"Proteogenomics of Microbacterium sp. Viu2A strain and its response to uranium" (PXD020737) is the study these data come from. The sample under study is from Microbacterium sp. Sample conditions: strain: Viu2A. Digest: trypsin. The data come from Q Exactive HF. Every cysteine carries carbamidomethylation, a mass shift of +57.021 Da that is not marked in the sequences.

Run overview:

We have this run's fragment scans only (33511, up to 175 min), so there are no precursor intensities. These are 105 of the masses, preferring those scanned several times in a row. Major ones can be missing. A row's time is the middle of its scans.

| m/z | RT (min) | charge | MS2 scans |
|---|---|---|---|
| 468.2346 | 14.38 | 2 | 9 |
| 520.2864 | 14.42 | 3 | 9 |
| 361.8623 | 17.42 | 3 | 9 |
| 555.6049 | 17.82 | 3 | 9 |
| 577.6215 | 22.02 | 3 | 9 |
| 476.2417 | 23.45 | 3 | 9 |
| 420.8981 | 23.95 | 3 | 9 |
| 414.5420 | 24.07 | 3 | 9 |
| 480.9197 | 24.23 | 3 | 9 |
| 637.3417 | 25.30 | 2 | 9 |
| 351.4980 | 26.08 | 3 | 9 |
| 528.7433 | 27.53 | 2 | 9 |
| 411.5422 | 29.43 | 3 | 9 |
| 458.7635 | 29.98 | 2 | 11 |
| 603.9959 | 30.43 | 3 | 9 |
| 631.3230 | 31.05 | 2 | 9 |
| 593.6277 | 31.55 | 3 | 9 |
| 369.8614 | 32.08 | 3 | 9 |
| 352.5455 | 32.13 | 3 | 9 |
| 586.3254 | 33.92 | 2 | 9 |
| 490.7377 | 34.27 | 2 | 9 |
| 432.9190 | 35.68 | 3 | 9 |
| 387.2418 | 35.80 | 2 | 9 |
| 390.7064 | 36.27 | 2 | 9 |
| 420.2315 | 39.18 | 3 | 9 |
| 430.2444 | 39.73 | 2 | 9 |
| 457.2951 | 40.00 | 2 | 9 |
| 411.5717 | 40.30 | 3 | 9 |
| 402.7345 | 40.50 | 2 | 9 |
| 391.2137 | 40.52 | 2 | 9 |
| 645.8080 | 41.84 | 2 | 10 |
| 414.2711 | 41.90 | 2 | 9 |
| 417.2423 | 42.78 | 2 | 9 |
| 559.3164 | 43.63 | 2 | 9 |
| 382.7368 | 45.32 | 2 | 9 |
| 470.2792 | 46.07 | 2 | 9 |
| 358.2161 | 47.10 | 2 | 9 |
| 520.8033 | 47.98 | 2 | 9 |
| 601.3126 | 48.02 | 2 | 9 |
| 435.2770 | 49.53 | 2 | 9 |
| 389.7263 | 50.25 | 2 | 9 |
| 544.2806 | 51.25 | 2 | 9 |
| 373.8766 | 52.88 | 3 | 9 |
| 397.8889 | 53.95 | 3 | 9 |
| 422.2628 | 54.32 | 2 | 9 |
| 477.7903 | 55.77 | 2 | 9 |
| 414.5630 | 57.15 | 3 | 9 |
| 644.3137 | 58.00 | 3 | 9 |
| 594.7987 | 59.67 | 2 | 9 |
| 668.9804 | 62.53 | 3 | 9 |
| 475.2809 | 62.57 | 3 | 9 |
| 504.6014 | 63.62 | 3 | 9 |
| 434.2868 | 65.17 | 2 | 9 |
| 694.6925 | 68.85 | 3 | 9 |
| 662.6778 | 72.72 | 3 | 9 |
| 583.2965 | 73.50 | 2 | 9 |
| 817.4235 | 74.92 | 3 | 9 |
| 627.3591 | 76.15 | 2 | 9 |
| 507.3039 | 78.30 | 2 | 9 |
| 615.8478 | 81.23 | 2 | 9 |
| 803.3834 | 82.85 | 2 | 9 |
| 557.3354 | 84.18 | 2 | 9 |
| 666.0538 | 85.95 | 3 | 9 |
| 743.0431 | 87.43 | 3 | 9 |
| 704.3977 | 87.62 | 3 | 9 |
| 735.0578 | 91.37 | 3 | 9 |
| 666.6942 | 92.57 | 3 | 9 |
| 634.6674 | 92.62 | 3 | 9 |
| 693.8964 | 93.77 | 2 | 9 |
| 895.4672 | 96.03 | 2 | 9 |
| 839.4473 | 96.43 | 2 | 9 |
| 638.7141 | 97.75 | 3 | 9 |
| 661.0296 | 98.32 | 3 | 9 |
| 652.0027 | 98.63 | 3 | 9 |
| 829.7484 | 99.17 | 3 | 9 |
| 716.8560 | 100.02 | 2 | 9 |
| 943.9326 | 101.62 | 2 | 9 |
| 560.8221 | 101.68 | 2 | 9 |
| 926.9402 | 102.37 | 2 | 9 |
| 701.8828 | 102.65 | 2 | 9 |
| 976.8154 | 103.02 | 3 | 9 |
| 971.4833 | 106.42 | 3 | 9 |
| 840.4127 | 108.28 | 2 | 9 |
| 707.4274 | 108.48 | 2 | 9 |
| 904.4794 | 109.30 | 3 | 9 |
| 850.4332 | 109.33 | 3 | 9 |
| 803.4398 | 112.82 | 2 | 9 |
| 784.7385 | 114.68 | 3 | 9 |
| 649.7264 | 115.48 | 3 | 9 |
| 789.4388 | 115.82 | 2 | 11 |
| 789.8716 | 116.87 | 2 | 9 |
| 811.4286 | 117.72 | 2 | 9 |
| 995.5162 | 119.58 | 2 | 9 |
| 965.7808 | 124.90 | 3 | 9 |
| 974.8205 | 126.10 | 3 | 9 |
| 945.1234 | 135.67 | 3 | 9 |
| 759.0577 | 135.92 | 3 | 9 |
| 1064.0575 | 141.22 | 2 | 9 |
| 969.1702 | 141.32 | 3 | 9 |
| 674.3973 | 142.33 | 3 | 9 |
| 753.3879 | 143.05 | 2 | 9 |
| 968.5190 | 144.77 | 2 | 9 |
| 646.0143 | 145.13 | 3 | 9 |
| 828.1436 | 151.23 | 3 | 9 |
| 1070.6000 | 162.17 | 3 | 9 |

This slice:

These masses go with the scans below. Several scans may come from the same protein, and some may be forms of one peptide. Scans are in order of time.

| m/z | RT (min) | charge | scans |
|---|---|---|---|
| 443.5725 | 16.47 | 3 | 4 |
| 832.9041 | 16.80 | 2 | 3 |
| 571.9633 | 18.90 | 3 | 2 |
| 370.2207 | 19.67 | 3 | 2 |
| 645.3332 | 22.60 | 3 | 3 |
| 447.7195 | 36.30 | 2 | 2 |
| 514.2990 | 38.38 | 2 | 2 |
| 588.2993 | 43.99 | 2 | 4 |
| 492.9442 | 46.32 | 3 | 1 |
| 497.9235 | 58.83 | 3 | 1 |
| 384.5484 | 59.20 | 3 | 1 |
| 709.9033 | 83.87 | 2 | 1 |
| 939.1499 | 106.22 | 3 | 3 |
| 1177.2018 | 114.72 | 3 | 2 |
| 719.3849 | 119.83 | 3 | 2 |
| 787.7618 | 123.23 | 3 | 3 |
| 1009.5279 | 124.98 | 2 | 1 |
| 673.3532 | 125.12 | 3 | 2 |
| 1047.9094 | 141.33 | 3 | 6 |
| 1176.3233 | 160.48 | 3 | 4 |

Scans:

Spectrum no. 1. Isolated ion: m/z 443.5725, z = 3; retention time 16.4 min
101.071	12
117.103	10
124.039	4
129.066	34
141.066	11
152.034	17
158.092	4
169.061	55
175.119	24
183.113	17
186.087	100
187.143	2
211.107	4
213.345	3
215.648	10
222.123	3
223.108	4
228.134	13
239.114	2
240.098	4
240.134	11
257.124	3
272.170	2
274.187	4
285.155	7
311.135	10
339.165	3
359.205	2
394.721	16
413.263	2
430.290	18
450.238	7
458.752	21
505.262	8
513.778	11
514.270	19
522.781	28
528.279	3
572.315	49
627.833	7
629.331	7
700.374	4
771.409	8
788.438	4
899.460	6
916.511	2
Identified fragments: 175.119 (y1+) | 274.187 (y2+) | 430.290 (y3+) | 215.648 (y3++) | 359.205 (y6++) | 788.438 (y7+) | 394.721 (y7++) | 458.752 (y8++) | 522.781 (y9++) | 572.315 (y10++) | 186.087 (b2+) | 285.155 (b3+) | 413.263 (y3-NH3+) | 629.331 (y5-NH3+) | 700.374 (y6-NH3+) | 771.409 (y7-NH3+) | 899.460 (y8-NH3+) | 450.238 (y8-NH3++) | 513.778 (y9-H2O++) | 514.270 (y9-NH3++) | 627.833 (y11-NH3++) | 169.061 (b2-NH3+) | 158.092 (a2+) | 228.134 (internal-QV) | 257.124 (internal-QQ) | 101.071 (Q immonium)
Possible sequences:
- GQVQQAATDRVR (confidence 99%)
Source protein: Protein translocase subunit SecA (secA, A0AAJ5V9M0, Microbacterium maritypicum)

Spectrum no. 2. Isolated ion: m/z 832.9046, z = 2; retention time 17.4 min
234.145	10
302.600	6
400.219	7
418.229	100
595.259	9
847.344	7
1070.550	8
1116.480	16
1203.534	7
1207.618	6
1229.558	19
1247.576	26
Identified fragments: 234.145 (y2+) | 418.229 (y4+) | 1070.550 (y10+) | 1207.618 (y11+) | 595.259 (b6+) | 847.344 (b8+) | 1247.576 (b12+) | 400.219 (y4-H2O+) | 1116.480 (b11-H2O+) | 1229.558 (b12-H2O+)
Possible sequences:
- NANSAHHDSVTLPSSK (confidence 90%)
Source protein: Small ribosomal subunit protein uS8 (rpsH, A0A4Y4B6G3, Microbacterium maritypicum)

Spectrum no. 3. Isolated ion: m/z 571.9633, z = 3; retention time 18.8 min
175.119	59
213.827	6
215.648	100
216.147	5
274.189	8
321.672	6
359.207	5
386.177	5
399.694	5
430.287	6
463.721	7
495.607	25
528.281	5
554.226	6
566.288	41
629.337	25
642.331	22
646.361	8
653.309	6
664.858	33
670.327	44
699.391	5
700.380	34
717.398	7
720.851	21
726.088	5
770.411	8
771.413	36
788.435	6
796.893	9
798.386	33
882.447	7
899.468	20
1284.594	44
Relative to scan 1, this peptide measures about 385.17 Da heavier. Recurring here: scan 1's y1+, y2+, y3+, y3++, y6++ and y7+. Moved by the same mass: that scan's b3+ to 670.327 (b6+ here).
Identified fragments: 175.119 (y1+) | 274.189 (y2+) | 430.287 (y3+) | 215.648 (y3++) | 646.361 (y5+) | 717.398 (y6+) | 359.207 (y6++) | 788.435 (y7+) | 664.858 (y12++) | 495.607 (y13+++) | 386.177 (b3+) | 670.327 (b6+) | 798.386 (b7+) | 399.694 (b7++) | 463.721 (b8++) | 1284.594 (b12+) | 720.851 (b13++) | 528.281 (y4-NH3+) | 629.337 (y5-NH3+) | 699.391 (y6-H2O+) | 700.380 (y6-NH3+) | 771.413 (y7-NH3+) | 899.468 (y8-NH3+) | 554.226 (b5-NH3+) | 653.309 (b6-NH3+) | 642.331 (a6+) | 566.288 (precursor-NH3+++)
Possible sequences:
- NDRGQVQQAATDRVR (confidence 99%)
Source protein: Protein translocase subunit SecA (secA, A0AAJ5V9M0, Microbacterium maritypicum)

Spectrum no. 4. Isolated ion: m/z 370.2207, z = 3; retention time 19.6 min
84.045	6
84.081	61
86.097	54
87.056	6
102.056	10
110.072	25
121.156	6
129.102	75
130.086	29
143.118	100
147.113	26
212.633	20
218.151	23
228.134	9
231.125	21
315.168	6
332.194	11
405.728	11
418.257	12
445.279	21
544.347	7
Identified fragments: 147.113 (y1+) | 218.151 (y2+) | 332.194 (y3+) | 445.279 (y4+) | 544.347 (y5+) | 405.728 (y7++) | 129.102 (y1-H2O+) | 130.086 (y1-NH3+) | 315.168 (y3-NH3+) | 418.257 (b4-H2O+) | 143.118 (a2+) | 228.134 (internal-LN) | 84.045 (E-H2O immonium) | 84.081 (K-NH3 immonium) | 86.097 (L/I immonium) | 87.056 (N immonium) | 102.056 (E immonium) | 110.072 (H immonium)
Possible sequences:
- GIKHEVLNAK (confidence 99%)
Source protein: Protein translocase subunit SecA (secA, A0AAJ5V9M0, Microbacterium maritypicum)

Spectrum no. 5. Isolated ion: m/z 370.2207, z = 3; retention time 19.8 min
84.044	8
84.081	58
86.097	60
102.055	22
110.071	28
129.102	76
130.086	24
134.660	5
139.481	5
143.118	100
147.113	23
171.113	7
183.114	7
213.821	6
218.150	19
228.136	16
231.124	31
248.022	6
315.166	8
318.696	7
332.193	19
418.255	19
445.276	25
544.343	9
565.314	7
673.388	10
Same precursor as scan 4 and at about the same time. Shared peaks include scan 4's y1+, y2+, y3+, y4+ and y5+.
Identified fragments: 147.113 (y1+) | 218.150 (y2+) | 332.193 (y3+) | 445.276 (y4+) | 544.343 (y5+) | 673.388 (y6+) | 171.113 (b2+) | 565.314 (b5+) | 129.102 (y1-H2O+) | 130.086 (y1-NH3+) | 315.166 (y3-NH3+) | 418.255 (b4-H2O+) | 143.118 (a2+) | 228.136 (internal-LN) | 84.044 (E-H2O immonium) | 84.081 (K-NH3 immonium) | 86.097 (L/I immonium) | 102.055 (E immonium) | 110.071 (H immonium)
Possible sequences:
- GIKHEVLNAK (confidence 99%)
Source protein: Protein translocase subunit SecA (secA, A0AAJ5V9M0, Microbacterium maritypicum)

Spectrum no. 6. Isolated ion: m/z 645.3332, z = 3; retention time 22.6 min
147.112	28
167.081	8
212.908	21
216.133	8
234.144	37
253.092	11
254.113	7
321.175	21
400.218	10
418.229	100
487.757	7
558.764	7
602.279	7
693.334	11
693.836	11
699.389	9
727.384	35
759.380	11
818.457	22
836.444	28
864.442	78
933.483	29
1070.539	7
Against scan 2, the neutral mass is about 269.18 Da heavier. Recurring here: that scan's y2+, y4+ and y10+. Shifted by that mass: that scan's b6+ to 864.442 (b8+ here).
Identified fragments: 147.112 (y1+) | 234.144 (y2+) | 321.175 (y3+) | 418.229 (y4+) | 818.457 (y8+) | 933.483 (y9+) | 1070.539 (y10+) | 727.384 (b7+) | 864.442 (b8+) | 558.764 (b10++) | 602.279 (b11++) | 216.133 (y2-H2O+) | 400.218 (y4-H2O+) | 693.334 (b13-H2O++) | 693.836 (b13-NH3++) | 699.389 (a7+) | 836.444 (a8+) | 253.092 (internal-HD)
Possible sequences:
- LRNANSAHHDSVTLPSSK (confidence 99%)
Source protein: Small ribosomal subunit protein uS8 (rpsH, A0A4Y4B6G3, Microbacterium maritypicum)

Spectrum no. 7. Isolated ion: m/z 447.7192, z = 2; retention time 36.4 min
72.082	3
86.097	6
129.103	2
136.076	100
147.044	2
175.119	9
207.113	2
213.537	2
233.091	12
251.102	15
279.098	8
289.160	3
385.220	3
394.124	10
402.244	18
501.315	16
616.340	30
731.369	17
Identified fragments: 175.119 (y1+) | 289.160 (y2+) | 402.244 (y3+) | 501.315 (y4+) | 616.340 (y5+) | 731.369 (y6+) | 279.098 (b2+) | 394.124 (b3+) | 385.220 (y3-NH3+) | 251.102 (a2+) | 72.082 (V immonium) | 86.097 (L/I immonium) | 136.076 (Y immonium)
Possible sequences:
- YDDVLNR (confidence 99%)
Source protein: Protein translocase subunit SecA (secA, A0AAJ5V9M0, Microbacterium maritypicum)

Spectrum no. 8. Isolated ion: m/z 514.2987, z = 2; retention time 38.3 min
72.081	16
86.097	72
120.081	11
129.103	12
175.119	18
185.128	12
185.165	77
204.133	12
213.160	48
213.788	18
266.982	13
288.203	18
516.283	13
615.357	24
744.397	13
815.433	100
Identified fragments: 175.119 (y1+) | 516.283 (y4+) | 615.357 (y5+) | 744.397 (y6+) | 815.433 (y7+) | 213.160 (b2+) | 185.165 (a2+) | 185.128 (internal-LA) | 72.081 (V immonium) | 86.097 (L/I immonium)
Possible sequences:
- VLAEVQVNR (confidence 99%)
Source protein: DNA replication and repair protein RecF (recF, A0AAD3X033, Microbacterium maritypicum)

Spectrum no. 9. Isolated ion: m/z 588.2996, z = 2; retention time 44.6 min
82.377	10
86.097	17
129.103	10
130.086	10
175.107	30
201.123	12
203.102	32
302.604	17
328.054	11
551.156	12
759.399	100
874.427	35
Identified fragments: 759.399 (y7+) | 874.427 (y8+) | 203.102 (b2+) | 175.107 (a2+) | 201.123 (internal-TV) | 86.097 (L/I immonium)
Possible sequences:
- TTVDPTSIADR (confidence 90%)
Source protein: Phosphotyrosine protein phosphatase I domain-containing protein (F6W70_12330, A0AAD3X0S6, Microbacterium maritypicum)

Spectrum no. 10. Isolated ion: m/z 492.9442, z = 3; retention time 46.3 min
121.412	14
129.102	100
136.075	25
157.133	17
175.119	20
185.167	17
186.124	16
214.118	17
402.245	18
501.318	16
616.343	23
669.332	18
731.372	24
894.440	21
Against scan 7, the neutral mass is about 582.39 Da heavier. Recurring here: scan 7's y1+, y3+, y4+, y5+ and y6+.
Identified fragments: 175.119 (y1+) | 402.245 (y3+) | 501.318 (y4+) | 616.343 (y5+) | 731.372 (y6+) | 894.440 (y7+) | 186.124 (internal-NV-CO) | 214.118 (internal-NV) | 136.075 (Y immonium)
Possible sequences:
- KNVLKYDDVLNR (confidence 99%)
Source protein: Protein translocase subunit SecA (secA, A0AAJ5V9M0, Microbacterium maritypicum)

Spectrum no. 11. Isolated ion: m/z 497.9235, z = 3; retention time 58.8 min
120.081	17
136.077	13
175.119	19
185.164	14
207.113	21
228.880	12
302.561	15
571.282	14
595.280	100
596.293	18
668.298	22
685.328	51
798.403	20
Identified fragments: 175.119 (y1+) | 595.280 (y5+) | 685.328 (b6+) | 798.403 (b7+) | 668.298 (b6-NH3+) | 120.081 (F immonium)
Possible sequences:
- QLRDGDLVSFEGR (confidence 90%)
Source protein: RNA-binding S4 domain-containing protein (NMQ05_17825, A0ACD4B6L7, Microbacterium maritypicum)

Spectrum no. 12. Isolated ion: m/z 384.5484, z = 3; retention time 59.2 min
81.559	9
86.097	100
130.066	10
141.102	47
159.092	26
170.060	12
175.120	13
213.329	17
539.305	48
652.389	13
Identified fragments: 175.120 (y1+) | 539.305 (y5+) | 652.389 (y6+) | 86.097 (L/I immonium) | 159.092 (W immonium)
Possible sequences:
- LWEALGAHVR (confidence 90%)
Source protein: 1,4-alpha-glucan branching protein GlgB (glgB, A0ACD4B1G8, Microbacterium maritypicum)

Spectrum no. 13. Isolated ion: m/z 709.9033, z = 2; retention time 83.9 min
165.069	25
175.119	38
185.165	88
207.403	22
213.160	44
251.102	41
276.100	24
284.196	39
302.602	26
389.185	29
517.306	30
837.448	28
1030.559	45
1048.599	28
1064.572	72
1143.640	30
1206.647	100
Identified fragments: 175.119 (y1+) | 837.448 (y7+) | 1064.572 (y10+) | 1206.647 (y12+) | 213.160 (b2+) | 284.196 (b3+) | 185.165 (a2+)
Possible sequences:
- VIAAGGLYVLGTER (confidence 90%)
Source protein: Protein translocase subunit SecA (secA, A0AAJ5V9M0, Microbacterium maritypicum)

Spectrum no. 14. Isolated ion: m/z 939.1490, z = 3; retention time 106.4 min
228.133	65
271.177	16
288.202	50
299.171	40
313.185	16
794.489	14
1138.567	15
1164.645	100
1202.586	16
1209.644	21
Identified fragments: 288.202 (y2+) | 1202.586 (y20++) | 228.133 (b3+) | 299.171 (b4+) | 271.177 (y2-NH3+) | 1209.644 (b12-NH3+)
Possible sequences:
- AVGALEEDISKLTDDELRNETVELR (confidence 60%)
- something else (confidence 40%)
Source protein: Protein translocase subunit SecA (secA, A0AAJ5V9M0, Microbacterium maritypicum), if the peptide is right

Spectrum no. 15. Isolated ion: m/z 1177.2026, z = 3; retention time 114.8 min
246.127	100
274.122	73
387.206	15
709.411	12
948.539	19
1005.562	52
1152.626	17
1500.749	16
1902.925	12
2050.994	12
Identified fragments: 709.411 (y6+) | 948.539 (y9+) | 1005.562 (y10+) | 1152.626 (y11+) | 1902.925 (y17+) | 274.122 (b2+) | 387.206 (b3+) | 246.127 (a2+)
Possible sequences:
- CILCAACTSSCPVFWTDGQYFGPAAIVNAHR (confidence 90%)
Source protein: Succinate dehydrogenase iron-sulfur subunit (NMQ05_06185, A0ACD4B9V7, Microbacterium maritypicum)

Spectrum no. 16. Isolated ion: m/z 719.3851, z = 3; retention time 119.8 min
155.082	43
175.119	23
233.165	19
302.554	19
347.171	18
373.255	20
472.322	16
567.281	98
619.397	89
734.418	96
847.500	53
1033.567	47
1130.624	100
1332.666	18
Identified fragments: 175.119 (y1+) | 373.255 (y3+) | 472.322 (y4+) | 619.397 (y5+) | 734.418 (y6+) | 847.500 (y7+) | 1033.567 (y9+) | 1130.624 (y10+) | 1332.666 (y12+) | 233.165 (a2+) | 155.082 (internal-PG) | 347.171 (internal-FAGA) | 567.281 (internal-PGPLSD)
Possible sequences:
- LFAGAPGPLSDPGEIDFVVVR (confidence 90%)
Source protein: 3-isopropylmalate dehydrogenase (leuB, A0AAD4A025, Microbacterium maritypicum)

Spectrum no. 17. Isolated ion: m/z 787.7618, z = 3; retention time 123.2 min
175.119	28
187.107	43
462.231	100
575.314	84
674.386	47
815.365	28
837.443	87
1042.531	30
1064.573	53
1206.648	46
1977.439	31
Relative to scan 13, this peptide measures about 942.47 Da heavier. Recurring here: that scan's y1+, y7+, y10+ and y12+.
Identified fragments: 175.119 (y1+) | 462.231 (y4+) | 575.314 (y5+) | 674.386 (y6+) | 837.443 (y7+) | 1064.573 (y10+) | 1206.648 (y12+) | 187.107 (b2+) | 1042.531 (b10+)
Possible sequences:
- SVVAEEAEKVIAAGGLYVLGTER (confidence 90%)
Source protein: Protein translocase subunit SecA (secA, A0AAJ5V9M0, Microbacterium maritypicum)

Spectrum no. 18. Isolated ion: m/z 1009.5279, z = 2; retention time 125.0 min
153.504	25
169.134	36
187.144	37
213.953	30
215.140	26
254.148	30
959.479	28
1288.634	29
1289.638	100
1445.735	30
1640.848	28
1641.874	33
Identified fragments: 959.479 (y9+) | 1288.634 (y12+) | 1640.848 (y16+) | 215.140 (b2+) | 187.144 (a2+) | 254.148 (internal-PVG)
Possible sequences:
- TLYPVGVTIDEVVAEAADR (confidence 60%)
- something else (confidence 40%)
Source protein: Protein translocase subunit SecA (secA, A0AAJ5V9M0, Microbacterium maritypicum), if the peptide is right

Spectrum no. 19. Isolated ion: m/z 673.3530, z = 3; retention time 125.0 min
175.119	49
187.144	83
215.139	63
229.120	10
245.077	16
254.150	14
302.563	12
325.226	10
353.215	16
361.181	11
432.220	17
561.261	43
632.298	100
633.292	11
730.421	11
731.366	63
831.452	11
Identified fragments: 175.119 (y1+) | 361.181 (y3+) | 432.220 (y4+) | 561.261 (y5+) | 632.298 (y6+) | 731.366 (y7+) | 215.139 (b2+) | 730.421 (b7+) | 831.452 (b8+) | 187.144 (a2+) | 229.120 (internal-ID) | 245.077 (internal-DE) | 254.150 (internal-PVG) | 353.215 (internal-PVGV)
Possible sequences:
- TLYPVGVTIDEVVAEAADR (confidence 99%)
Source protein: Protein translocase subunit SecA (secA, A0AAJ5V9M0, Microbacterium maritypicum)

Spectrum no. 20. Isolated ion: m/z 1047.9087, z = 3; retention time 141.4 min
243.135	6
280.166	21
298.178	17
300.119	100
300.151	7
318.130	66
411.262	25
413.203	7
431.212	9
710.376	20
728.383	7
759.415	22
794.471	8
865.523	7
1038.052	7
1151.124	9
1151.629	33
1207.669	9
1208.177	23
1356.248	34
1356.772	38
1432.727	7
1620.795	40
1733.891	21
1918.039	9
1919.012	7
Identified fragments: 759.415 (y6+) | 1432.727 (y13+) | 1620.795 (y15+) | 1733.891 (y16+) | 1918.039 (y18+) | 1151.124 (y23++) | 1207.669 (y24++) | 1356.248 (y27++) | 318.130 (b3+) | 431.212 (b4+) | 728.383 (b7+) | 300.119 (b3-H2O+) | 413.203 (b4-H2O+) | 710.376 (b7-H2O+) | 243.135 (internal-EL) | 280.166 (internal-PTV-H2O) | 298.178 (internal-PTV) | 411.262 (internal-LPTV) | 1208.177 (y24++ isotope)
Possible sequences:
- STELPTVLGGLGVAILSTSSGLLTDRQAEQK (confidence 90%)
Source protein: Small ribosomal subunit protein uS8 (rpsH, A0A4Y4B6G3, Microbacterium maritypicum)

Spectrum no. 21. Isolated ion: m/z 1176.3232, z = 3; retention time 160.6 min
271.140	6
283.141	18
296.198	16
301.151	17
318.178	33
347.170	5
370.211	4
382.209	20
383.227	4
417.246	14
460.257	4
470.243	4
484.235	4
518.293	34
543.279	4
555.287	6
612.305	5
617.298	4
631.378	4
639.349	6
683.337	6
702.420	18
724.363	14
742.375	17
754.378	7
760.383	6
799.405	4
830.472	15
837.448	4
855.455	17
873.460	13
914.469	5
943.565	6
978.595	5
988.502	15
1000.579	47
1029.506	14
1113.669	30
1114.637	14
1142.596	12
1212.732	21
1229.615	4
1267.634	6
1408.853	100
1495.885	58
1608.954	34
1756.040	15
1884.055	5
Identified fragments: none
Possible sequences: none found

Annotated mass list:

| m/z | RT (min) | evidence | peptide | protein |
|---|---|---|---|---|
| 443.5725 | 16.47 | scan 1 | GQVQQAATDRVR | secA |
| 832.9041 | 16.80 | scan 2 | NANSAHHDSVTLPSSK | rpsH |
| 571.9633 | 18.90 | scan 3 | NDRGQVQQAATDRVR | secA |
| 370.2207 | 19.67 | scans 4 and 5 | GIKHEVLNAK | secA |
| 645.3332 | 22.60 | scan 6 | LRNANSAHHDSVTLPSSK | rpsH |
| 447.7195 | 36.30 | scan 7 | YDDVLNR | secA |
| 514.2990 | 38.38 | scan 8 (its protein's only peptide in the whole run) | VLAEVQVNR | recF (rests on one peptide) |
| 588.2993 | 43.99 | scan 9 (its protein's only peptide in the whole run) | TTVDPTSIADR | Phosphotyrosine protein phosphatase I domain-containing protein (A0AAD3X0S6) (rests on one peptide) |
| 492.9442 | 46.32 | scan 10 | KNVLKYDDVLNR | secA |
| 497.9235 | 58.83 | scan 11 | QLRDGDLVSFEGR | RNA-binding S4 domain-containing protein (A0ACD4B6L7) |
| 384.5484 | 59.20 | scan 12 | LWEALGAHVR | glgB |
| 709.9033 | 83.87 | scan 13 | VIAAGGLYVLGTER | secA |
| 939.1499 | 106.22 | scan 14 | AVGALEEDISKLTDDELRNETVELR (uncertain) | secA, if the peptide is right |
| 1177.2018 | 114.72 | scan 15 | CILCAACTSSCPVFWTDGQYFGPAAIVNAHR | Succinate dehydrogenase iron-sulfur subunit (A0ACD4B9V7) |
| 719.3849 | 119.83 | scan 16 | LFAGAPGPLSDPGEIDFVVVR | leuB |
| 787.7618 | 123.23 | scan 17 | SVVAEEAEKVIAAGGLYVLGTER | secA |
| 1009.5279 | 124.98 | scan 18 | TLYPVGVTIDEVVAEAADR (uncertain) | secA, if the peptide is right |
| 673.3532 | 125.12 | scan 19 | TLYPVGVTIDEVVAEAADR | secA |
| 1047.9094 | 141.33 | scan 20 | STELPTVLGGLGVAILSTSSGLLTDRQAEQK | rpsH |
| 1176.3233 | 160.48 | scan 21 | unknown | - |

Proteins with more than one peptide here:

- Scans 1, 3, 4, 5, 7, 10, 13, 17 and 19: 8 peptides of Protein translocase subunit SecA (secA, A0AAJ5V9M0, Microbacterium maritypicum). These scans cover residues 455-464, 536-558, 640-651, 708-726 and 873-887 of its 933 residues. Scans 14 and 18 may belong here too.
- Scans 2, 6 and 20: 3 peptides of Small ribosomal subunit protein uS8 (rpsH, A0A4Y4B6G3, Microbacterium maritypicum). These scans cover residues 14-31 and 91-121 of its 132 residues.